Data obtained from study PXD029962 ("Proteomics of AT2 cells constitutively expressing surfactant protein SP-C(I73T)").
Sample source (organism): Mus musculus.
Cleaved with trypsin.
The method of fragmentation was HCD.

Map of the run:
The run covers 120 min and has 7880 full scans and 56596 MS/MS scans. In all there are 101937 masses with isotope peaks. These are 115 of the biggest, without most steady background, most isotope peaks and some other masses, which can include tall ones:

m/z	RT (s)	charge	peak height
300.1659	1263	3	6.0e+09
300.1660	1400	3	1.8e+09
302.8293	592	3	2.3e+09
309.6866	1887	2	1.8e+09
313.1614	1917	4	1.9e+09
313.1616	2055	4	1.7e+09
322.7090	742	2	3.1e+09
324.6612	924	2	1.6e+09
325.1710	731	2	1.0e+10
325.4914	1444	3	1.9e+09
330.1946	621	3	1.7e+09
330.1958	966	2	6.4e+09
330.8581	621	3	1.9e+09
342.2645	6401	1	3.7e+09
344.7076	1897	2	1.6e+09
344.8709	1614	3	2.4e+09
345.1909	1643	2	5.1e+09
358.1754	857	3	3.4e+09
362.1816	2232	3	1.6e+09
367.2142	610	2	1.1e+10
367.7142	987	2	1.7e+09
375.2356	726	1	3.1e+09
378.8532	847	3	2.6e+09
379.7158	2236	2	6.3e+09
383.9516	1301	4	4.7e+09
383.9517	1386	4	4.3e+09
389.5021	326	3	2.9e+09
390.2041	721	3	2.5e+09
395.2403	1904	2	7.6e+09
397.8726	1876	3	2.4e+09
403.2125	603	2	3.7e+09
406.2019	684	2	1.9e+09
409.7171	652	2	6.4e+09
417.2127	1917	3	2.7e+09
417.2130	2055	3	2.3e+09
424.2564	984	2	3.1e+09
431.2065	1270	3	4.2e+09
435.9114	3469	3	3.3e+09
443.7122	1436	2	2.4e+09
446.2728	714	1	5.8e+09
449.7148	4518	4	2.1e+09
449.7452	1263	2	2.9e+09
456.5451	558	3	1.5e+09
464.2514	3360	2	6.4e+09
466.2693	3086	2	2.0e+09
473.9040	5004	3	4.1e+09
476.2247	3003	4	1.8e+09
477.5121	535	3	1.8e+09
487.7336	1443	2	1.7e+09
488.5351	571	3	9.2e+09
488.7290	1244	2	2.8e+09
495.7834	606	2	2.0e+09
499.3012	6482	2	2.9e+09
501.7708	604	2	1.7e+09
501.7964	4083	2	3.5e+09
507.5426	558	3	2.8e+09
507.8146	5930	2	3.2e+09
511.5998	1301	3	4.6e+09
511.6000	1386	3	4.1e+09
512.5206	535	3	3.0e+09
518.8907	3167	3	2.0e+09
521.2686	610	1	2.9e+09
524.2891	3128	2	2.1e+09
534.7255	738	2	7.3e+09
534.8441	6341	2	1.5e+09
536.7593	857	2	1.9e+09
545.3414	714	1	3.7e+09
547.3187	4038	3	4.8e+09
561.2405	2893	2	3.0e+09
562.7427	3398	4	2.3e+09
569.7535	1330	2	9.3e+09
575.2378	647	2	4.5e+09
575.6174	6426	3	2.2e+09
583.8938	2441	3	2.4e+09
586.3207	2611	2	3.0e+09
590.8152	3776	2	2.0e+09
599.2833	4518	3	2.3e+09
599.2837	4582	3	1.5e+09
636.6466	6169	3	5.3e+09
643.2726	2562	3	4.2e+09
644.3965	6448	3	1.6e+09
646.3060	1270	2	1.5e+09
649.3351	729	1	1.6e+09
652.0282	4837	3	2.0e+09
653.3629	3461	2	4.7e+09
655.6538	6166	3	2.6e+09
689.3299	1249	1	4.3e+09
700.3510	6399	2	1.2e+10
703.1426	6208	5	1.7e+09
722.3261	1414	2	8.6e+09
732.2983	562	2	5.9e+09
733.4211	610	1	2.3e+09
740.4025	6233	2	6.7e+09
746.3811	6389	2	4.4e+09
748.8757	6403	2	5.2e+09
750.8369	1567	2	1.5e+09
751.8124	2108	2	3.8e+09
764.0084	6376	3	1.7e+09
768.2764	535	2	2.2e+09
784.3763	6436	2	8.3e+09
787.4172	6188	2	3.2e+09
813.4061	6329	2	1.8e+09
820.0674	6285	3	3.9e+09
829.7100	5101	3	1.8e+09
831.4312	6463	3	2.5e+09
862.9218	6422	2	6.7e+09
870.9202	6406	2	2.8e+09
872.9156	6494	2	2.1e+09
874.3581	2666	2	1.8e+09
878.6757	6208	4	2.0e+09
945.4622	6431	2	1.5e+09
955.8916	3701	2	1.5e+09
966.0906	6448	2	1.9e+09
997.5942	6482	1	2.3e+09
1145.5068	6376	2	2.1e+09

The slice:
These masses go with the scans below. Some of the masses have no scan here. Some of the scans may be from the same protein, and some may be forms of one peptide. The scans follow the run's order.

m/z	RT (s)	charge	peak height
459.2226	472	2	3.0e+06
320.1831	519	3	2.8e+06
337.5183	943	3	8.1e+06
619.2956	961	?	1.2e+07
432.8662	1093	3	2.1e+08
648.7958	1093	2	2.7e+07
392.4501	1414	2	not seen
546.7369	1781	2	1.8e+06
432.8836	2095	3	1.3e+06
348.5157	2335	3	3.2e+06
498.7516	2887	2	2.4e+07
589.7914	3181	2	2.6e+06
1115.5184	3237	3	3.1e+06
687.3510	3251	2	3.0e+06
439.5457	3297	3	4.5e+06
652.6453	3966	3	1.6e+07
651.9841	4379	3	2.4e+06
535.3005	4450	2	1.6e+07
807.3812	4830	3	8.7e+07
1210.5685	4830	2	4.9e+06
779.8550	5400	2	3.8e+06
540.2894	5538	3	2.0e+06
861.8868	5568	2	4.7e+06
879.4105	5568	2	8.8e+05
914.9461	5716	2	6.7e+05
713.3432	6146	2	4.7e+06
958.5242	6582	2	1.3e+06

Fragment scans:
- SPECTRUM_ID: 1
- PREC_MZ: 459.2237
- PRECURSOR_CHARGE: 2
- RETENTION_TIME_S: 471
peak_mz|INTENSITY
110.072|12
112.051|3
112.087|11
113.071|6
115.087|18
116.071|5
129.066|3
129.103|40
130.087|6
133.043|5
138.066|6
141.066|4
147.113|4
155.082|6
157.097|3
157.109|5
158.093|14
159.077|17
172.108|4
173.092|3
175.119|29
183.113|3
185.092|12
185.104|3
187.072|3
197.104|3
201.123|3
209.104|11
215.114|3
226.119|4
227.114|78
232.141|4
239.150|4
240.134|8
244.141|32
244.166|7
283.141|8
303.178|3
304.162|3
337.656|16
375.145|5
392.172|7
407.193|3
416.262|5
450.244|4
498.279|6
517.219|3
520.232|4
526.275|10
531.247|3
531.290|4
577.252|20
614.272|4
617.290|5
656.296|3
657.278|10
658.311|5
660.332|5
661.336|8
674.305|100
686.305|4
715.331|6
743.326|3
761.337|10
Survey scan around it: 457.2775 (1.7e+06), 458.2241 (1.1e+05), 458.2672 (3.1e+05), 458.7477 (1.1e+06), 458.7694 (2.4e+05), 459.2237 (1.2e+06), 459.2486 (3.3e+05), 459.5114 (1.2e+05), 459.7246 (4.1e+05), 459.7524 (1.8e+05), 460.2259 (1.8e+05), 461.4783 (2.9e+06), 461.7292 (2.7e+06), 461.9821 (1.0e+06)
Assignment: SRPGQC(cam)GR
How sure: very high, 99%
Ions assigned:
- 175.119: y1
- 232.141: y2
- 392.172: y3
- 520.232: y4
- 577.252: y5
- 674.305: y6
- 337.656: y6++
- 244.141: b2
- 526.275: b5
- 686.305: b6
- 743.326: b7
- 157.109: y1-H2O
- 158.093: y1-NH3
- 215.114: y2-NH3
- 375.145: y3-NH3
- 657.278: y6-NH3
- 407.193: y7-NH3++
- 227.114: b2-NH3
- 498.279: a5
- 658.311: a6
- 715.331: a7
- 155.082: internal-PG
- 283.141: internal-PGQ
- 112.087: Imm-R-NH3
- 133.043: Imm-C(cam)

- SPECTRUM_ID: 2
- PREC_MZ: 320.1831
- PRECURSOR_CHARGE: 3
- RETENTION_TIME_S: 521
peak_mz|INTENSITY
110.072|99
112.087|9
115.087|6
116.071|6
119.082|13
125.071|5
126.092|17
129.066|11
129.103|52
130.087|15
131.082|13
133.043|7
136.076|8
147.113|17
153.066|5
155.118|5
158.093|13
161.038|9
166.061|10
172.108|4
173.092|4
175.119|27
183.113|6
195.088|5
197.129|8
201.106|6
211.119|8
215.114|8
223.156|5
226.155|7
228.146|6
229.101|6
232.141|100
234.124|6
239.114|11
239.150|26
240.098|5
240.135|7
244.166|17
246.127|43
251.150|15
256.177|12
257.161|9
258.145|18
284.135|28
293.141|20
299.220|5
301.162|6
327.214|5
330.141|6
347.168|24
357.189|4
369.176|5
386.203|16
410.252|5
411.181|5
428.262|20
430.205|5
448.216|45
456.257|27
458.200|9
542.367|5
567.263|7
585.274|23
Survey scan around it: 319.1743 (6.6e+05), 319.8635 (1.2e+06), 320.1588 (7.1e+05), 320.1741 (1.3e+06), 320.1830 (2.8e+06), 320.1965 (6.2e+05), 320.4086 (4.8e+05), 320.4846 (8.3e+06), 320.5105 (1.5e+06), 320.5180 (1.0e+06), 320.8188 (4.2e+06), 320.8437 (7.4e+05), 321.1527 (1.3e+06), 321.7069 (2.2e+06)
Assignment: VRAEVEQK
How sure: high, 90%
Ions assigned:
- 147.113: y1
- 256.177: b2
- 327.214: b3
- 456.257: b4
- 129.103: y1-H2O
- 130.087: y1-NH3
- 257.161: y2-H2O
- 258.145: y2-NH3
- 386.203: y3-H2O
- 239.150: b2-NH3
- 299.220: a3
- 428.262: a4
- 112.087: Imm-R-NH3

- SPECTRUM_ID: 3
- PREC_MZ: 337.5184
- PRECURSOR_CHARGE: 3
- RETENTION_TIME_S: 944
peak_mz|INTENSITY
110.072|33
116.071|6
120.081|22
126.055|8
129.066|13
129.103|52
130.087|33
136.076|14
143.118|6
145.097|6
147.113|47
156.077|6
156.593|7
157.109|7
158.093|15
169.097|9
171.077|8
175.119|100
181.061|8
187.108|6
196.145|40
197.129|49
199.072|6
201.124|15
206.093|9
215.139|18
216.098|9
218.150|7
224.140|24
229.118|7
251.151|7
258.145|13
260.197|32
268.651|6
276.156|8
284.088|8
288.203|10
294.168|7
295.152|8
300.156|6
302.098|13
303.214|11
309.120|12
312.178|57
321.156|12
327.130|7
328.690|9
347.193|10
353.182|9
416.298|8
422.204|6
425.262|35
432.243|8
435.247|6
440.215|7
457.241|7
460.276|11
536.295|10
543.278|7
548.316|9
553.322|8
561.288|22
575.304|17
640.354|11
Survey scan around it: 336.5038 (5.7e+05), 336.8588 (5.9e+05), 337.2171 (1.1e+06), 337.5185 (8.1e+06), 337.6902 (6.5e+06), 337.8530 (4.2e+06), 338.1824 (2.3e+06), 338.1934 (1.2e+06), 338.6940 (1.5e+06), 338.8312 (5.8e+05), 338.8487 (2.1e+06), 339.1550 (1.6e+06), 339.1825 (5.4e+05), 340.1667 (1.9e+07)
Assignment: QLESQLHR
How sure: very high, 99%
Ions assigned:
- 175.119: y1
- 312.178: y2
- 156.593: y2++
- 425.262: y3
- 553.322: y4
- 640.354: y5
- 157.109: y1-H2O
- 158.093: y1-NH3
- 294.168: y2-H2O
- 295.152: y2-NH3
- 536.295: y4-NH3
- 268.651: y4-NH3++
- 224.140: b2-H2O
- 353.182: b3-H2O
- 440.215: b4-H2O
- 110.072: Imm-H

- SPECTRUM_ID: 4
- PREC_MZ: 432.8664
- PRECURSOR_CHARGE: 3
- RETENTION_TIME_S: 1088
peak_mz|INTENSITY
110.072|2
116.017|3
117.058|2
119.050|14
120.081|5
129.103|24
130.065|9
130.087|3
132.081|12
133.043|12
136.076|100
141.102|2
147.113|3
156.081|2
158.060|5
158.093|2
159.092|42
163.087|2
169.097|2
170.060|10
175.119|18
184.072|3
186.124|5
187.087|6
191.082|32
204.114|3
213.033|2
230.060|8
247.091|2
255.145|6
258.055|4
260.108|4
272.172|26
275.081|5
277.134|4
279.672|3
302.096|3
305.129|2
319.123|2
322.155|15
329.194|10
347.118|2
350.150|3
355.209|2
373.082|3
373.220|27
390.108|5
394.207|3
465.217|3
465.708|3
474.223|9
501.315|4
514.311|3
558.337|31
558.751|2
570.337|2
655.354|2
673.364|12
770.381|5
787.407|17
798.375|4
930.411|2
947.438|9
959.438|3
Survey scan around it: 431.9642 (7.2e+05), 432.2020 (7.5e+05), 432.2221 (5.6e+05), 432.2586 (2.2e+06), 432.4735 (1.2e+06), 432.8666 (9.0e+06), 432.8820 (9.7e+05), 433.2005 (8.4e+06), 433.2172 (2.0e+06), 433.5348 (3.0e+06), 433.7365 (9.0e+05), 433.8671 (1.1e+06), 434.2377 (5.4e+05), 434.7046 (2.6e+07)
Assignment: YWC(cam)NDGKTPR
How sure: very high, 98%
Ions assigned:
- 175.119: y1
- 272.172: y2
- 373.220: y3
- 501.315: y4
- 558.337: y5
- 279.672: y5++
- 673.364: y6
- 787.407: y7
- 394.207: y7++
- 947.438: y8
- 474.223: y8++
- 350.150: b2
- 158.093: y1-NH3
- 255.145: y2-NH3
- 355.209: y3-H2O
- 655.354: y6-H2O
- 770.381: y7-NH3
- 930.411: y8-NH3
- 465.217: y8-H2O++
- 465.708: y8-NH3++
- 558.751: y9-NH3++
- 322.155: a2
- 186.124: internal-GK
- 275.081: internal-C(cam)N
- 319.123: internal-WC(cam)-CO
- 347.118: internal-WC(cam)
- 390.108: internal-C(cam)ND
- 133.043: Imm-C(cam)
- 136.076: Imm-Y
- 159.092: Imm-W

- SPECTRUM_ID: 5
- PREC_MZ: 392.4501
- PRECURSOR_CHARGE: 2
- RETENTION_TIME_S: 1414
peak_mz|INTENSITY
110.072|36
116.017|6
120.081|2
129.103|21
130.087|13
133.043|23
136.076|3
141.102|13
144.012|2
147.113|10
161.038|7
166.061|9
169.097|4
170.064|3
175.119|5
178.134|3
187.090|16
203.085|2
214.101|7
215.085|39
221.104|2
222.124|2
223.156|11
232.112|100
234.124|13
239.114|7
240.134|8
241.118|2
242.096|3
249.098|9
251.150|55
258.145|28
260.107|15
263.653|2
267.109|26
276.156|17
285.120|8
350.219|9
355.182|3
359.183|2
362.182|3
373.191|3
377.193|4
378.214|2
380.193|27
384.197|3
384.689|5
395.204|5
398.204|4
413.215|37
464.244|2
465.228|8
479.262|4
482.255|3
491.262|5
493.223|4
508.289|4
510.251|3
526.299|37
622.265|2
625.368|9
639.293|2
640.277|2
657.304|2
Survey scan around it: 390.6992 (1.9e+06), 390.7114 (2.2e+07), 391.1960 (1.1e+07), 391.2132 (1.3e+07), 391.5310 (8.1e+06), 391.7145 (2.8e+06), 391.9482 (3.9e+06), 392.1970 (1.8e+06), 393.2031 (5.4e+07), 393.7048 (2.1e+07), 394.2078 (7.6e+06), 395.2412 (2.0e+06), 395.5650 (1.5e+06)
Assignment: unassigned

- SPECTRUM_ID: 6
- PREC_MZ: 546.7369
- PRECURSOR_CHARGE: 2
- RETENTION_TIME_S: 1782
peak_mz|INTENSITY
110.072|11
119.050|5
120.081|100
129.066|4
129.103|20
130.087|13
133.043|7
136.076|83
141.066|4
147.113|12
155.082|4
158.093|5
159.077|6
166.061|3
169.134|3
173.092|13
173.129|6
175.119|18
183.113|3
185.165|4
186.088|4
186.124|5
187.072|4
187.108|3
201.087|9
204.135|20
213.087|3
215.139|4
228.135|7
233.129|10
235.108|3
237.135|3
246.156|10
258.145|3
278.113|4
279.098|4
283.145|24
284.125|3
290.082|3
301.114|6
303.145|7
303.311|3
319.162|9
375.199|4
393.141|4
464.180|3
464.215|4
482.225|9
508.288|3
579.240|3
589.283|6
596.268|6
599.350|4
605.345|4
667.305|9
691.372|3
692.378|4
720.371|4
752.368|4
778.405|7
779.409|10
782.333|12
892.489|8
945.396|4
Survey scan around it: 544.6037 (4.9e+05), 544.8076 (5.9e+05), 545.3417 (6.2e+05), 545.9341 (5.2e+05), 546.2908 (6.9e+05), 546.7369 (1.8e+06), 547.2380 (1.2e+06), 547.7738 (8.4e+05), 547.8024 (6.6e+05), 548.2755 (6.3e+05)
Assignment: FYDANYDGK
How sure: very high, 99%
Ions assigned:
- 147.113: y1
- 204.135: y2
- 319.162: y3
- 482.225: y4
- 596.268: y5
- 667.305: y6
- 782.333: y7
- 945.396: y8
- 129.103: y1-H2O
- 130.087: y1-NH3
- 186.124: y2-H2O
- 187.108: y2-NH3
- 464.215: y4-H2O
- 579.240: y5-NH3
- 283.145: a2
- 158.093: internal-AN-CO
- 159.077: internal-DA-CO
- 186.088: internal-AN
- 187.072: internal-DA
- 278.113: internal-NY
- 279.098: internal-YD
- 301.114: internal-DAN
- 393.141: internal-NYD
- 464.180: internal-YDAN
- 120.081: Imm-F
- 136.076: Imm-Y

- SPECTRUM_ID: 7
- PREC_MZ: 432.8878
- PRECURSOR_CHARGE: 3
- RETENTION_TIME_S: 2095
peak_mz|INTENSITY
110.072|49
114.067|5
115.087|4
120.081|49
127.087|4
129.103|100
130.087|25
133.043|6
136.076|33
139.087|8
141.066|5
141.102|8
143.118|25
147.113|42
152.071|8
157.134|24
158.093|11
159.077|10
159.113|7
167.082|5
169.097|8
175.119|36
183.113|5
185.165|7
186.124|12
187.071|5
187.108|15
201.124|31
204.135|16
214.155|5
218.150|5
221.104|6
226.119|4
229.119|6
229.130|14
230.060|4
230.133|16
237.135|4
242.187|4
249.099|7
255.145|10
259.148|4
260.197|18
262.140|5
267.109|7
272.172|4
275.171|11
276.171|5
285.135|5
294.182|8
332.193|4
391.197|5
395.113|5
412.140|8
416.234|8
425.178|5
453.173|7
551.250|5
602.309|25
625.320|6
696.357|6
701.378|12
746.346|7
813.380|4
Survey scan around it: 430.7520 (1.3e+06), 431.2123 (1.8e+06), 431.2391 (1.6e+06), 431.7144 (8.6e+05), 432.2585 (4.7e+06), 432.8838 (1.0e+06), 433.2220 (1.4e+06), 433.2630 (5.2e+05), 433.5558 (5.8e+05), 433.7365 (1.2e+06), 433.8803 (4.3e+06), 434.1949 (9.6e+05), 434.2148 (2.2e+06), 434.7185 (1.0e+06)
Assignment: no reliable match

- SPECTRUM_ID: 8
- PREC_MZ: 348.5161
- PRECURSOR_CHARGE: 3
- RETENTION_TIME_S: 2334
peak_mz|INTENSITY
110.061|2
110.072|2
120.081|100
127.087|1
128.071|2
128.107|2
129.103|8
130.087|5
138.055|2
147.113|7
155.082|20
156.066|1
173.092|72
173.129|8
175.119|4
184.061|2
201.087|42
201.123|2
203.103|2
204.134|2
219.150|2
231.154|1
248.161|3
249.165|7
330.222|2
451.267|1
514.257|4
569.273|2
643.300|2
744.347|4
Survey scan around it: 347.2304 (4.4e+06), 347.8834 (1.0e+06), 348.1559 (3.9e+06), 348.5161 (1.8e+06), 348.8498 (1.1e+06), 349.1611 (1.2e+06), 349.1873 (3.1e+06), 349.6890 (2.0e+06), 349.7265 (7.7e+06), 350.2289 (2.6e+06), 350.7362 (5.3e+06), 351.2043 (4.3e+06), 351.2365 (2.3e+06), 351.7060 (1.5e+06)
Assignment: VSITEAMHR
How sure: high, 90%
Ions assigned:
- 175.119: y1
- 514.257: y4
- 643.300: y5
- 744.347: y6
- 110.072: Imm-H

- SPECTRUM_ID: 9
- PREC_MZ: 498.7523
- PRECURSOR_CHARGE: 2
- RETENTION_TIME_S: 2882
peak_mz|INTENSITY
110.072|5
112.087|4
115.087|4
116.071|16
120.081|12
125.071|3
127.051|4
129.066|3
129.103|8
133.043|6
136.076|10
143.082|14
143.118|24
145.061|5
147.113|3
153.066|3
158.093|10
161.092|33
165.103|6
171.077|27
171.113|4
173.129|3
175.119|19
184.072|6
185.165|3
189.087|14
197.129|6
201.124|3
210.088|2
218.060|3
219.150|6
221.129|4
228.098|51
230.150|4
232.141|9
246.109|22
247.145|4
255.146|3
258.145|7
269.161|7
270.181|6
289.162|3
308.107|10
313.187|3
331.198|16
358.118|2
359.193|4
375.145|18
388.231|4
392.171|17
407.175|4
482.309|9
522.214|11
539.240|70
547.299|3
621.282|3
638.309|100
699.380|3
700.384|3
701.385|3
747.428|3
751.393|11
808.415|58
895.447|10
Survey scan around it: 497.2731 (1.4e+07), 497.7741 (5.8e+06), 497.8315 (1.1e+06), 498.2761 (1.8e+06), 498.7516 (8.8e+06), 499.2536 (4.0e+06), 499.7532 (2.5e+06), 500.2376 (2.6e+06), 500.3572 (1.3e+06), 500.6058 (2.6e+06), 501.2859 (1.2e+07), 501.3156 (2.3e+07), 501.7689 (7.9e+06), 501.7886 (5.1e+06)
Assignment: TSGIVFC(cam)GR
How sure: very high, 99%
Ions assigned:
- 175.119: y1
- 232.141: y2
- 392.171: y3
- 539.240: y4
- 638.309: y5
- 751.393: y6
- 808.415: y7
- 895.447: y8
- 189.087: b2
- 246.109: b3
- 359.193: b4
- 158.093: y1-NH3
- 375.145: y3-NH3
- 522.214: y4-NH3
- 621.282: y5-NH3
- 171.077: b2-H2O
- 228.098: b3-H2O
- 161.092: a2
- 331.198: a4
- 127.051: internal-SG-H2O
- 143.118: internal-GI-CO
- 145.061: internal-SG
- 171.113: internal-GI
- 218.060: internal-C(cam)G
- 219.150: internal-VF-CO
- 247.145: internal-VF
- 258.145: internal-SGI
- 270.181: internal-GIV
- 308.107: internal-FC(cam)
- 407.175: internal-VFC(cam)
- 112.087: Imm-R-NH3
- 120.081: Imm-F
- 133.043: Imm-C(cam)

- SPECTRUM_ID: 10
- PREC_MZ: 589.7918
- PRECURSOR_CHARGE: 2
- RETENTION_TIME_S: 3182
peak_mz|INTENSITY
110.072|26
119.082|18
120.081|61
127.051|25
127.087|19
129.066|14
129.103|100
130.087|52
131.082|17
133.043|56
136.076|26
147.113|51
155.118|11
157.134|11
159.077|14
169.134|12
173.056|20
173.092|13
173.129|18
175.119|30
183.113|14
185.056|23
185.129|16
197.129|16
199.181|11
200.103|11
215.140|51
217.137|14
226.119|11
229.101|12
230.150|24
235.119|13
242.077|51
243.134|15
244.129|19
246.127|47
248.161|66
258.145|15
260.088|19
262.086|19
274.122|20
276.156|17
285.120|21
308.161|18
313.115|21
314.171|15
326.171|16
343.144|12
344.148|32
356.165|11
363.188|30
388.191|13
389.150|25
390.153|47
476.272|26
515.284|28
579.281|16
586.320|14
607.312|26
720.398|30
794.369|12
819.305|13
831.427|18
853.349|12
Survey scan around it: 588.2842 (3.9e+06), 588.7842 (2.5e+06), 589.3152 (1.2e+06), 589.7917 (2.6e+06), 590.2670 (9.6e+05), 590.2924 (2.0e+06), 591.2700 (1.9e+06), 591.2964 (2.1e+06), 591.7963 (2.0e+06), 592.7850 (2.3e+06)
Assignment: GDSAQLMLDTK
How sure: very high, 99%
Ions assigned:
- 147.113: y1
- 248.161: y2
- 363.188: y3
- 476.272: y4
- 607.312: y5
- 720.398: y6
- 173.056: b2
- 260.088: b3
- 129.103: y1-H2O
- 130.087: y1-NH3
- 230.150: y2-H2O
- 831.427: y7-NH3
- 242.077: b3-H2O
- 313.115: b4-H2O

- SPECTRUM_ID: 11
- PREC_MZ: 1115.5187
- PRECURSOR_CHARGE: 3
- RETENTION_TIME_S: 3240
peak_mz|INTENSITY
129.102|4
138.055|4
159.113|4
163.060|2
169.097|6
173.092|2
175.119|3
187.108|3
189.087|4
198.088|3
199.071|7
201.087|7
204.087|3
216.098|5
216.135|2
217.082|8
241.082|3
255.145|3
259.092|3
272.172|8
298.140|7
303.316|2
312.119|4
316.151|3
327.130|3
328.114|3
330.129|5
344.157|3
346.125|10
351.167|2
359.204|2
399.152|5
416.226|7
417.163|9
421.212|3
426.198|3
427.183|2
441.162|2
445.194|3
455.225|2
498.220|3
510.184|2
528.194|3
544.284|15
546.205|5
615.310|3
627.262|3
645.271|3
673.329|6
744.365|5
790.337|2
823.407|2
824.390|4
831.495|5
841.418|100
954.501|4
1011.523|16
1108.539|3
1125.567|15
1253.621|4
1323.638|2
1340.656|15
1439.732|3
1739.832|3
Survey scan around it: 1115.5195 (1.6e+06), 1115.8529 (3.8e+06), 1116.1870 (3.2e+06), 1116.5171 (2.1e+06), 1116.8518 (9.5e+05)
Assignment: VSEEAESQQWDTSKGDQVSQNGLPAEQGSPR
How sure: very high, 99%
Ions assigned:
- 175.119: y1
- 272.172: y2
- 359.204: y3
- 416.226: y4
- 544.284: y5
- 673.329: y6
- 744.365: y7
- 841.418: y8
- 421.212: y8++
- 954.501: y9
- 1011.523: y10
- 1125.567: y11
- 1253.621: y12
- 1340.656: y13
- 1439.732: y14
- 1739.832: y17
- 187.108: b2
- 316.151: b3
- 445.194: b4
- 645.271: b6
- 255.145: y2-NH3
- 823.407: y8-H2O
- 824.390: y8-NH3
- 1108.539: y11-NH3
- 1323.638: y13-NH3
- 169.097: b2-H2O
- 298.140: b3-H2O
- 427.183: b4-H2O
- 498.220: b5-H2O
- 627.262: b6-H2O
- 159.113: a2
- 173.092: internal-EA-CO
- 189.087: internal-TS
- 198.088: internal-SQ-H2O
- 199.071: internal-SE-H2O
- 201.087: internal-EA
- 216.098: internal-SQ
- 216.135: internal-SK
- 217.082: internal-SE
- 241.082: internal-EE-H2O
- 259.092: internal-EE
- 312.119: internal-EEA-H2O
- 328.114: internal-SEE-H2O
- 330.129: internal-EEA
- 344.157: internal-SQQ
- 346.125: internal-SEE
- 417.163: internal-SEEA
- 426.198: internal-PAEQ

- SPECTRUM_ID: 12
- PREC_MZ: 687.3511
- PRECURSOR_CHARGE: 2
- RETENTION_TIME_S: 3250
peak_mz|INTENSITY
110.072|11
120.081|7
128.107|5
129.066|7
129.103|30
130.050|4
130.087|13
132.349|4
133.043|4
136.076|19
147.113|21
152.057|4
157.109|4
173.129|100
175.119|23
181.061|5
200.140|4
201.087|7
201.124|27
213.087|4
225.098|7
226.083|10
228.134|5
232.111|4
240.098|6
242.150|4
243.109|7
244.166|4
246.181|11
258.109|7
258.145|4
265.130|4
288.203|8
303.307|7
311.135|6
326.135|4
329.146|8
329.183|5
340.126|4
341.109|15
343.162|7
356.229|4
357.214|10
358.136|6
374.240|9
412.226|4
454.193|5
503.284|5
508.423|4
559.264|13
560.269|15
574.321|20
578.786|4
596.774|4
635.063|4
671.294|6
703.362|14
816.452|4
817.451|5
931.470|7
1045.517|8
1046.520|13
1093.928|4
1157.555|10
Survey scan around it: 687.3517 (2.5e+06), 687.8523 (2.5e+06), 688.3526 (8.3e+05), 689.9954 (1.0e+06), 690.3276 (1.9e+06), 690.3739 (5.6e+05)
Assignment: SLQNDLEAEQVK
How sure: very high, 99%
Ions assigned:
- 147.113: y1
- 246.181: y2
- 374.240: y3
- 503.284: y4
- 574.321: y5
- 703.362: y6
- 816.452: y7
- 931.470: y8
- 1045.517: y9
- 201.124: b2
- 329.183: b3
- 129.103: y1-H2O
- 130.087: y1-NH3
- 356.229: y3-H2O
- 357.214: y3-NH3
- 173.129: a2
- 200.140: internal-QV-CO
- 201.087: internal-EA
- 228.134: internal-QV
- 240.098: internal-EQ-H2O
- 242.150: internal-LQ
- 243.109: internal-QN
- 258.109: internal-EQ
- 311.135: internal-AEQ-H2O
- 329.146: internal-AEQ
- 343.162: internal-NDL
- 358.136: internal-QND

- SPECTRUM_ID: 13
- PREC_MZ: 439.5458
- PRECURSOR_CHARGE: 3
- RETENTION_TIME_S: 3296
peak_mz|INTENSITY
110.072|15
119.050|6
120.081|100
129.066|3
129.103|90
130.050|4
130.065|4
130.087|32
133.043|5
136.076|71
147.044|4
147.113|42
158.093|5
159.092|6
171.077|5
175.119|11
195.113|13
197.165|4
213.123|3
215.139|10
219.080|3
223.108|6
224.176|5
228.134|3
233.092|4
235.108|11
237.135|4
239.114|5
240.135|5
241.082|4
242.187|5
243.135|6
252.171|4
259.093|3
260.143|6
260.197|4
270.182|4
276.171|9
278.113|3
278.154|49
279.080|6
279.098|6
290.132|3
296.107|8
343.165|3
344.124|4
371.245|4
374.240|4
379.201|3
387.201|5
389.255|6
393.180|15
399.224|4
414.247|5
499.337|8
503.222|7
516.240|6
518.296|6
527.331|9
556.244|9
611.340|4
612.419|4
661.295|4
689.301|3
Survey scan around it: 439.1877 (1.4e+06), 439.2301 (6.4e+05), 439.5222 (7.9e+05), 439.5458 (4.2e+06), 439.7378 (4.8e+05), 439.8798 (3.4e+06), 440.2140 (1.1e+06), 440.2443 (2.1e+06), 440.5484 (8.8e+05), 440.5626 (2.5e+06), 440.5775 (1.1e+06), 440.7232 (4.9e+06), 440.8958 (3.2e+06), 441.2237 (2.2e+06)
Assignment: FKLEENYDMK
How sure: very high, 99%
Ions assigned:
- 147.113: y1
- 278.154: y2
- 393.180: y3
- 556.244: y4
- 276.171: b2
- 389.255: b3
- 518.296: b4
- 129.103: y1-H2O
- 130.087: y1-NH3
- 260.143: y2-H2O
- 371.245: b3-H2O
- 215.139: internal-LE-CO
- 241.082: internal-EE-H2O
- 242.187: internal-KL
- 243.135: internal-LE
- 259.093: internal-EE
- 278.113: internal-NY
- 279.098: internal-YD
- 120.081: Imm-F
- 136.076: Imm-Y

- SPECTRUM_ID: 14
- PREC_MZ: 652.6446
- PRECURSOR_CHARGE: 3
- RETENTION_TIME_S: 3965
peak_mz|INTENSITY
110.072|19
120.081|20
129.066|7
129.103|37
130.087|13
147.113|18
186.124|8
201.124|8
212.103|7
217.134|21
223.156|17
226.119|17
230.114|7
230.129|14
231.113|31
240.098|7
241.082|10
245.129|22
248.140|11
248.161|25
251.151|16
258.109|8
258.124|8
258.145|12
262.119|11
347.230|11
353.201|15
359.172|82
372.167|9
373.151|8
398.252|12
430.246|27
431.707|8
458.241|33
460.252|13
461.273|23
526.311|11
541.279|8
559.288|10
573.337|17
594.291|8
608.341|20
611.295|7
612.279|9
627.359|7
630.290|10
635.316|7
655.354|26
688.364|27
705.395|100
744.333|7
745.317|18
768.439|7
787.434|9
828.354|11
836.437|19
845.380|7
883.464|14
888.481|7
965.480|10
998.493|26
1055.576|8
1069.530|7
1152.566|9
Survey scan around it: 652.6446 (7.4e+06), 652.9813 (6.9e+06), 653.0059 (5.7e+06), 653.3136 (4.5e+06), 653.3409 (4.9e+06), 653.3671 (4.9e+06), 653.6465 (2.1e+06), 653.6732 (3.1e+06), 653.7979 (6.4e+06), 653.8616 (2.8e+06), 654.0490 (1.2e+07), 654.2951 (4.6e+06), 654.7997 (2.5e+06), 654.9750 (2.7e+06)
Assignment: QFNKEDTQEMPFNVTK
How sure: very high, 99%
Ions assigned:
- 147.113: y1
- 248.161: y2
- 347.230: y3
- 461.273: y4
- 608.341: y5
- 705.395: y6
- 353.201: y6++
- 836.437: y7
- 965.480: y8
- 129.103: y1-H2O
- 130.087: y1-NH3
- 688.364: y6-NH3
- 258.124: b2-H2O
- 372.167: b3-H2O
- 373.151: b3-NH3
- 630.290: b5-NH3
- 744.333: b6-H2O
- 745.317: b6-NH3
- 845.380: b7-H2O
- 248.140: a2
- 359.172: internal-PFN
- 458.241: internal-PFNV
- 559.288: internal-PFNVT
- 120.081: Imm-F
Apparently also in the isolation window: RLQQELDDATVDLGQQK [z=3] - b3 398.252, y4 460.252, b4 526.311, y5 573.337, b5 655.354, b6 768.439, y7 787.434, b7 883.464, y8 888.481, b8 998.493, b9 1069.530

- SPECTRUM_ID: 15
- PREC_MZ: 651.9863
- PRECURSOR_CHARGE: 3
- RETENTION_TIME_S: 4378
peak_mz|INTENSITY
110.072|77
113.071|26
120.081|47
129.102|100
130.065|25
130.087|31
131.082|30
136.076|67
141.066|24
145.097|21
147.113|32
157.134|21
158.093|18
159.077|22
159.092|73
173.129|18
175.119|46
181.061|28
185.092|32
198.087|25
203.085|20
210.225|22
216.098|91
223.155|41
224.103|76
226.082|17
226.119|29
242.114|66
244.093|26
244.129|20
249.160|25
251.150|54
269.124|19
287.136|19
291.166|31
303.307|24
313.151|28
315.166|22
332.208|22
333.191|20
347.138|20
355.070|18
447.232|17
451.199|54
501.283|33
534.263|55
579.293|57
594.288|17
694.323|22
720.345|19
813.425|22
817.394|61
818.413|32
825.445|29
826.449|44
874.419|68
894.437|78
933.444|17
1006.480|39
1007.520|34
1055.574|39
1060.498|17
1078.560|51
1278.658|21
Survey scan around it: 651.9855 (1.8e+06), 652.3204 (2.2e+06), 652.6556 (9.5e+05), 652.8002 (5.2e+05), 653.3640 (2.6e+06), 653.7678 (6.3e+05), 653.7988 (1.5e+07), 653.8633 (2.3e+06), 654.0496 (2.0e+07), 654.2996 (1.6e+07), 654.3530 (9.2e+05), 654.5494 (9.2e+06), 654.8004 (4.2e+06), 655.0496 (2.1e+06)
Assignment: GTTASQMAQALSLDKC(cam)SGK
How sure: very high, 99%
Ions assigned:
- 147.113: y1
- 291.166: y3
- 451.199: y4
- 579.293: y5
- 694.323: y6
- 894.437: y8
- 1007.520: y9
- 1078.560: y10
- 159.077: b2
- 129.102: y1-H2O
- 130.087: y1-NH3
- 141.066: b2-H2O
- 242.114: b3-H2O
- 313.151: b4-H2O
- 131.082: a2
- 269.124: internal-ASQ-H2O
- 287.136: internal-ASQ
- 347.138: internal-SQM

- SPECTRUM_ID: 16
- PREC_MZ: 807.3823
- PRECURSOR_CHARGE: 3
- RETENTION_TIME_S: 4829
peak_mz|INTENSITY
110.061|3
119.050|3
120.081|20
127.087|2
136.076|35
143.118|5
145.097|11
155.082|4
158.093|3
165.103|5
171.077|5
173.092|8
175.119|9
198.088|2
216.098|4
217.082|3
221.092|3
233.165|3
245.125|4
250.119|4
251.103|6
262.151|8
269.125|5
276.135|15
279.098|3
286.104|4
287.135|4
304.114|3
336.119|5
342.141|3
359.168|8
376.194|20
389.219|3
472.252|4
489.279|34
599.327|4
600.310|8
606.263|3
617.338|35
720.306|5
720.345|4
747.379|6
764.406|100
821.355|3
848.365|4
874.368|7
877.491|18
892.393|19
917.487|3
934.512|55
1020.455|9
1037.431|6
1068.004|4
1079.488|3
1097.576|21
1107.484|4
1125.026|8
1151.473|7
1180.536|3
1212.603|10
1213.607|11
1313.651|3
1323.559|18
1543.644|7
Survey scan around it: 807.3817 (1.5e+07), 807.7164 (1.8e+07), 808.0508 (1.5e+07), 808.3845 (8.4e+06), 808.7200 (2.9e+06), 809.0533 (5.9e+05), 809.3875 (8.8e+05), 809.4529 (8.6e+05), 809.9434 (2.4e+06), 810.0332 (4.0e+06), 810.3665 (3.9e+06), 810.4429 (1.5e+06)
Assignment: ATNYNRGDQSTDYGIFQINSR
How sure: very high, 99%
Ions assigned:
- 175.119: y1
- 262.151: y2
- 376.194: y3
- 489.279: y4
- 617.338: y5
- 764.406: y6
- 877.491: y7
- 934.512: y8
- 1097.576: y9
- 1212.603: y10
- 1313.651: y11
- 173.092: b2
- 287.135: b3
- 720.345: b6
- 892.393: b8
- 1020.455: b9
- 1107.484: b10
- 1323.559: b12
- 1543.644: b14
- 158.093: y1-NH3
- 245.125: y2-NH3
- 359.168: y3-NH3
- 472.252: y4-NH3
- 599.327: y5-H2O
- 600.310: y5-NH3
- 747.379: y6-NH3
- 917.487: y8-NH3
- 155.082: b2-H2O
- 269.125: b3-H2O
- 145.097: a2
- 1079.488: a10
- 198.088: internal-TN-H2O
- 216.098: internal-TN
- 217.082: internal-TD
- 221.092: internal-YG
- 251.103: internal-DY-CO
- 276.135: internal-FQ
- 279.098: internal-DY
- 286.104: internal-STD-H2O
- 304.114: internal-STD
- 336.119: internal-DYG
- 389.219: internal-IFQ
- 120.081: Imm-F
- 136.076: Imm-Y
- 1213.607: y10 13C

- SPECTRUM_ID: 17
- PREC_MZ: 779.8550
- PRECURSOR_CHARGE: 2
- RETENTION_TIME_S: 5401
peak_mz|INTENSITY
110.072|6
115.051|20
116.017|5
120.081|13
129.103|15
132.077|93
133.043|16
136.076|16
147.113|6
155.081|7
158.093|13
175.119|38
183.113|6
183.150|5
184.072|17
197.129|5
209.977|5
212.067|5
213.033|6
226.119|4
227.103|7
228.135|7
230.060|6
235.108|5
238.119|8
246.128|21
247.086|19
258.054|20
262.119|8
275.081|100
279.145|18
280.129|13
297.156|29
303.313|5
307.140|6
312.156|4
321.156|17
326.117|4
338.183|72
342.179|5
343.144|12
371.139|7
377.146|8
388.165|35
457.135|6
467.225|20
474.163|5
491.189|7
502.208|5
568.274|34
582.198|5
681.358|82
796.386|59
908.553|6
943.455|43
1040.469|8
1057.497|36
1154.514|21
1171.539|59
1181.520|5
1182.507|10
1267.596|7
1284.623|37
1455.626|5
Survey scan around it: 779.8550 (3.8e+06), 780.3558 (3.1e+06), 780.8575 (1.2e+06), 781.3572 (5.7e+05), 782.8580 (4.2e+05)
Assignment: NC(cam)LNNFDLTEYR
How sure: very high, 99%
Ions assigned:
- 175.119: y1
- 338.183: y2
- 467.225: y3
- 568.274: y4
- 681.358: y5
- 796.386: y6
- 943.455: y7
- 1057.497: y8
- 1171.539: y9
- 1284.623: y10
- 275.081: b2
- 388.165: b3
- 502.208: b4
- 158.093: y1-NH3
- 321.156: y2-NH3
- 1040.469: y8-NH3
- 1154.514: y9-NH3
- 1267.596: y10-NH3
- 258.054: b2-NH3
- 371.139: b3-NH3
- 247.086: a2
- 228.135: internal-LN
- 262.119: internal-NF
- 342.179: internal-LNN
- 377.146: internal-NFD
- 491.189: internal-NNFD
- 120.081: Imm-F
- 133.043: Imm-C(cam)
- 136.076: Imm-Y

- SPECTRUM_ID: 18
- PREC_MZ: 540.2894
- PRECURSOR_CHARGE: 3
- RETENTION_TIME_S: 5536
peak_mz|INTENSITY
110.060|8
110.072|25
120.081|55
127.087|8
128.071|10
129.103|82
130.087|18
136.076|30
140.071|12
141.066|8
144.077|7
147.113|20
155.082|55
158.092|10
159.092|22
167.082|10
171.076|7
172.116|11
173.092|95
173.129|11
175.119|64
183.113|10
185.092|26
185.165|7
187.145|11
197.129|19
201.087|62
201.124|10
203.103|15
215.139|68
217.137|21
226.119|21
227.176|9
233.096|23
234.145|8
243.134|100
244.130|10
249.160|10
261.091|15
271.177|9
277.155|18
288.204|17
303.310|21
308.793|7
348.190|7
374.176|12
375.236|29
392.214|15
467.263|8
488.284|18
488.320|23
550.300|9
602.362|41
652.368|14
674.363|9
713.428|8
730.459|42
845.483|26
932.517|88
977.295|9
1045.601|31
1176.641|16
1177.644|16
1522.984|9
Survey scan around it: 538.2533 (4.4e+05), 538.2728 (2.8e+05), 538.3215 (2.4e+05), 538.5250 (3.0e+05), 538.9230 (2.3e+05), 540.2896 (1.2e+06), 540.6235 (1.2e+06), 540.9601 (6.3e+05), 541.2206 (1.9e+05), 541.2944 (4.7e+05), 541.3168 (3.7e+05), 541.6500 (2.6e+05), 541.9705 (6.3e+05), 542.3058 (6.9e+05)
Assignment: AELEMLSDKNLSLR
How sure: very high, 99%
Ions assigned:
- 175.119: y1
- 288.204: y2
- 375.236: y3
- 488.320: y4
- 602.362: y5
- 730.459: y6
- 845.483: y7
- 932.517: y8
- 1045.601: y9
- 1176.641: y10
- 201.087: b2
- 158.092: y1-NH3
- 271.177: y2-NH3
- 713.428: y6-NH3
- 173.092: a2
- 374.176: internal-LEM
- 1177.644: y10 13C

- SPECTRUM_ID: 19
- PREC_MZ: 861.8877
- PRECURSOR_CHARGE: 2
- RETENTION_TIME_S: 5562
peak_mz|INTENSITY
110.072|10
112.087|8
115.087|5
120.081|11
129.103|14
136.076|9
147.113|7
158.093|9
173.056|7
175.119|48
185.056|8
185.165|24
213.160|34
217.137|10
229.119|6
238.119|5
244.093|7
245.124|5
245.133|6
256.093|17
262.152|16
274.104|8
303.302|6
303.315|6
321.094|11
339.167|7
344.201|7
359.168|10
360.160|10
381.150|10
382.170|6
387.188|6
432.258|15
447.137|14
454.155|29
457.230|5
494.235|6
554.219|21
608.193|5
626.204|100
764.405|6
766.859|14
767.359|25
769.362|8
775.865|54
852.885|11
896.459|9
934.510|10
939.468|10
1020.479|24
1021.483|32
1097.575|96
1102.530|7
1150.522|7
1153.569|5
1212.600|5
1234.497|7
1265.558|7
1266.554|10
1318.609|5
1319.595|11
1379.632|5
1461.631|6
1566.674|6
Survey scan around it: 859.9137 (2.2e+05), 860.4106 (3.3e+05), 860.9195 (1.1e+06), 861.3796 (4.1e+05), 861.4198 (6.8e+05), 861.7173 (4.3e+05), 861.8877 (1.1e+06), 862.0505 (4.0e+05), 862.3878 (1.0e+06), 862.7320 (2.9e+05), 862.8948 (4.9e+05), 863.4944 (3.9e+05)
Assignment: unknown

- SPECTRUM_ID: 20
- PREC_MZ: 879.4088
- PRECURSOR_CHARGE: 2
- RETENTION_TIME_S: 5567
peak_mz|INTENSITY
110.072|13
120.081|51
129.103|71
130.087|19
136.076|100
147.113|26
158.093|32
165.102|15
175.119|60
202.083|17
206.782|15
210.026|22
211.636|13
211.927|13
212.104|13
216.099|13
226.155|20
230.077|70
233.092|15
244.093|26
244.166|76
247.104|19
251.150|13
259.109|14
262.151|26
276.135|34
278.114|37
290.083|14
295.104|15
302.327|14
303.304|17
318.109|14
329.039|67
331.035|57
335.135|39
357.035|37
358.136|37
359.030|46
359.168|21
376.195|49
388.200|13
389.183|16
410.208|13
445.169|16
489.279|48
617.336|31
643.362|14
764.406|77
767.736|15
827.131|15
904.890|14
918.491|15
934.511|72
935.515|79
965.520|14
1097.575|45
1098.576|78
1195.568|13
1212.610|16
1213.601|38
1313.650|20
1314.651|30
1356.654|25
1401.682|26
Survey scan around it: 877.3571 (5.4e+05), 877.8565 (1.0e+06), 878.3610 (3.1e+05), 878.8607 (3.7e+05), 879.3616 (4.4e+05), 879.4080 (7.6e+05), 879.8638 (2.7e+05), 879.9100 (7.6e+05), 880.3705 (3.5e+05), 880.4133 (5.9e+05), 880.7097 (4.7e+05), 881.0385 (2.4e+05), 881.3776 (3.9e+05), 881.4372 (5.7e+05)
Against scan 16, the neutral mass is about 662.32 Da lighter. Shared peaks include that scan's y3, y4, y5, y6, y8, y9, y10 and y11. Shifted by that mass: that scan's b8 to 230.077 (b2 here), b9 to 358.136 (b3 here), b10 to 445.169 (b4 here).
Assignment: (cam)-GDQSTDYGIFQINSR
How sure: moderate, 70%
Ions assigned:
- 175.119: y1
- 262.151: y2
- 376.195: y3
- 489.279: y4
- 617.336: y5
- 764.406: y6
- 934.511: y8
- 1097.575: y9
- 1212.610: y10
- 1313.650: y11
- 230.077: b2
- 358.136: b3
- 445.169: b4
- 158.093: y1-NH3
- 359.168: y3-NH3
- 1195.568: y10-NH3
- 202.083: a2
- 120.081: Imm-F
- 136.076: Imm-Y
- 935.515: y8 13C
- 1314.651: y11 13C

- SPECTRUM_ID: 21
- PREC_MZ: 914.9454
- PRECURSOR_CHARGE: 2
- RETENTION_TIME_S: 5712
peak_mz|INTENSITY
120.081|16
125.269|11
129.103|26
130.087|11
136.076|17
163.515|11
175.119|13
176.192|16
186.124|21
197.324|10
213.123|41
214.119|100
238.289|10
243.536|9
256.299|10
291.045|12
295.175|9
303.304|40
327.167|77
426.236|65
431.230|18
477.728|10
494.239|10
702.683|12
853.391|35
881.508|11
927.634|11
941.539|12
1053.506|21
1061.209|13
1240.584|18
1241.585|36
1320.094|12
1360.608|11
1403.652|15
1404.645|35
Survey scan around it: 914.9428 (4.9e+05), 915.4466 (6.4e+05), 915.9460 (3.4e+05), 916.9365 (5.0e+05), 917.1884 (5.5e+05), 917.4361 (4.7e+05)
Assignment: (ac)-AVNVYSTSITQETMSR
How sure: high, 90%
Ions assigned:
- 175.119: y1
- 494.239: y4
- 1240.584: y11
- 1403.652: y12
- 213.123: b2
- 327.167: b3
- 426.236: b4
- 136.076: Imm-Y

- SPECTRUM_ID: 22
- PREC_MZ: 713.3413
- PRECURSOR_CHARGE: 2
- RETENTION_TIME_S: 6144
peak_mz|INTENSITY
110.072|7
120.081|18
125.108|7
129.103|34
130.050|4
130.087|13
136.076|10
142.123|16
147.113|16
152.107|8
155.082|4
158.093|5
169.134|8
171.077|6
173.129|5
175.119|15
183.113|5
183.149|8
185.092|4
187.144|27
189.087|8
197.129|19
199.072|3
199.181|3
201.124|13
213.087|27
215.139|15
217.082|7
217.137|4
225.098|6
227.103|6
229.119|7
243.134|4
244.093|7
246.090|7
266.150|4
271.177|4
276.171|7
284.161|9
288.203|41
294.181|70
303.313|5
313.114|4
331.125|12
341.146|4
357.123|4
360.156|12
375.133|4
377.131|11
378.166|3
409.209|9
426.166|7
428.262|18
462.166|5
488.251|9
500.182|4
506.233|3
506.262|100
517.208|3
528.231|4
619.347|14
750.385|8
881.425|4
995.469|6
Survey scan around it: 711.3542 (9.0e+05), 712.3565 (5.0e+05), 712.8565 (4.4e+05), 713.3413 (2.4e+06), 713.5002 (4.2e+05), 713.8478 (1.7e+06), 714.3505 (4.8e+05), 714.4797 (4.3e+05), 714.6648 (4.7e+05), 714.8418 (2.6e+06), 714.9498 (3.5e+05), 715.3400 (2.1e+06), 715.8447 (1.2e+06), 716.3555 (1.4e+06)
Assignment: LTSENMMIPDFK
How sure: very high, 99%
Ions assigned:
- 147.113: y1
- 294.181: y2
- 409.209: y3
- 506.262: y4
- 619.347: y5
- 750.385: y6
- 881.425: y7
- 995.469: y8
- 215.139: b2
- 129.103: y1-H2O
- 130.087: y1-NH3
- 276.171: y2-H2O
- 488.251: y4-H2O
- 197.129: b2-H2O
- 284.161: b3-H2O
- 528.231: b5-NH3
- 187.144: a2
- 171.077: internal-TS-H2O
- 185.092: internal-PD-CO
- 189.087: internal-TS
- 199.072: internal-SE-H2O
- 213.087: internal-PD
- 217.082: internal-SE
- 244.093: internal-EN
- 246.090: internal-NM
- 313.114: internal-SEN-H2O
- 331.125: internal-SEN
- 357.123: internal-ENM-H2O
- 360.156: internal-PDF
- 375.133: internal-ENM
- 377.131: internal-NMM
- 462.166: internal-SENM
- 120.081: Imm-F

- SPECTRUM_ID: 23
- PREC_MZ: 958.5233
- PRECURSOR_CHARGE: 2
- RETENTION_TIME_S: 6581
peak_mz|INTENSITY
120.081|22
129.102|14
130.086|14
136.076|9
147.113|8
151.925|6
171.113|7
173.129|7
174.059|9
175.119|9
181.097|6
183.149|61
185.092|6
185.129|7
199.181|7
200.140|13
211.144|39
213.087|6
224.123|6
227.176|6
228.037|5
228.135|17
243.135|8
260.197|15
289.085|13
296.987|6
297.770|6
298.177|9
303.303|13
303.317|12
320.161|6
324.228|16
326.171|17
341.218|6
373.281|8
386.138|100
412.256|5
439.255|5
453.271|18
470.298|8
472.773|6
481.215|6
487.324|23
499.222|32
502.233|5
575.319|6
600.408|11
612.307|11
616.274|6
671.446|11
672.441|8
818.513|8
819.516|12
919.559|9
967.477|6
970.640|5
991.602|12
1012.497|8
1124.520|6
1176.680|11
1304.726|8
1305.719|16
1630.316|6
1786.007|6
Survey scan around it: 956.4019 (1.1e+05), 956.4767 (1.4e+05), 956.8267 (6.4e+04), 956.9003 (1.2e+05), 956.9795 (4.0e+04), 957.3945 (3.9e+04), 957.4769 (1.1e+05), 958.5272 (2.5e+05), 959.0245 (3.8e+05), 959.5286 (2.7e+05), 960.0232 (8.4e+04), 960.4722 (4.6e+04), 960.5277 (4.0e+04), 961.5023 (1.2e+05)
Assignment: (ac)-MDPLLEANATFALNLLK
How sure: high, 90%
Ions assigned:
- 147.113: y1
- 260.197: y2
- 373.281: y3
- 487.324: y4
- 600.408: y5
- 671.446: y6
- 818.513: y7
- 919.559: y8
- 1304.726: y12
- 174.059: b1
- 289.085: b2
- 386.138: b3
- 499.222: b4
- 612.307: b5
- 129.102: y1-H2O
- 130.086: y1-NH3
- 470.298: y4-NH3
- 481.215: b4-H2O
- 320.161: internal-ATF
- 324.228: internal-PLL
- 326.171: internal-DPL
- 341.218: internal-LNL
- 412.256: internal-ALNL
- 439.255: internal-DPLL
- 453.271: internal-PLLE
- 120.081: Imm-F

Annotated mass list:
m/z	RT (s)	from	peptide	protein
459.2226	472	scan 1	SRPGQC(cam)GR	Rps8
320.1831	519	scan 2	VRAEVEQK	Ccar1
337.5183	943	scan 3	QLESQLHR	Utrn
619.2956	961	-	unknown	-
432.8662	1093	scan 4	YWC(cam)NDGKTPR	Lyz2 (or a close relative)
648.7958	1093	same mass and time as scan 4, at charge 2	YWC(cam)NDGKTPR	Lyz2 (or a close relative)
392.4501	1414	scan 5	unknown	-
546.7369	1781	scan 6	FYDANYDGK	Mapre2
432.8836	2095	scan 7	unknown	-
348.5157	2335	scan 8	VSITEAMHR	Plec
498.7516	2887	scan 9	TSGIVFC(cam)GR	Serpinb6b
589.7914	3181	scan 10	GDSAQLMLDTK	Myo5c
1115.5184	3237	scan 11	VSEEAESQQWDTSKGDQVSQNGLPAEQGSPR	Sptbn1
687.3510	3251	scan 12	SLQNDLEAEQVK	Utrn
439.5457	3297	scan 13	FKLEENYDMK	Serpinb6b
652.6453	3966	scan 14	QFNKEDTQEMPFNVTK	Serpinb6b
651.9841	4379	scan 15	GTTASQMAQALSLDKC(cam)SGK	Serpinb6b
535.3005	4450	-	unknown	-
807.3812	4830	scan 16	ATNYNRGDQSTDYGIFQINSR	Lyz2
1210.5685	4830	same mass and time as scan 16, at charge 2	ATNYNRGDQSTDYGIFQINSR	Lyz2
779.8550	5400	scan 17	NC(cam)LNNFDLTEYR	Myo5c
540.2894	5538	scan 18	AELEMLSDKNLSLR	Utrn
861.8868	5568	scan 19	unknown	-
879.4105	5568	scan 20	(cam)-GDQSTDYGIFQINSR (uncertain)	Lyz2, if the peptide is right
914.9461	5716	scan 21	(ac)-AVNVYSTSITQETMSR	Mapre2
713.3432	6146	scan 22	LTSENMMIPDFK	Myo5c
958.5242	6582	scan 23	(ac)-MDPLLEANATFALNLLK	Serpinb6b

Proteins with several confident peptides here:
- Scans 3, 12 and 18: 3 peptides of Utrophin (Utrn, E9Q6R7). These scans cover residues 465-476, 2142-2155 and 3339-3346 of its 3430 residues.
- Scans 4 and 16: 2 peptides of Lysozyme C-2 (Lyz2, P08905). These scans cover residues 60-90 of its 148 residues. 1 of the peptides could also come from a close relative. Scan 20 may belong here too.
- Scans 6 and 21: 2 peptides of Microtubule-associated protein RP/EB family member 2 (Mapre2, Q8R001). These scans cover residues 44-59 and 156-164 of its 326 residues.
- Scans 9, 13, 14, 15 and 23: 5 peptides of NK13 (Serpinb6b, O08804). These scans cover residues 1-17, 47-65, 178-193, 276-285 and 365-373 of its 377 residues.
- Scans 10, 17 and 22: 3 peptides of Unconventional myosin-Va (Myo5c, E9Q1F5). These scans cover residues 1204-1215, 1475-1486 and 1699-1709 of its 1742 residues.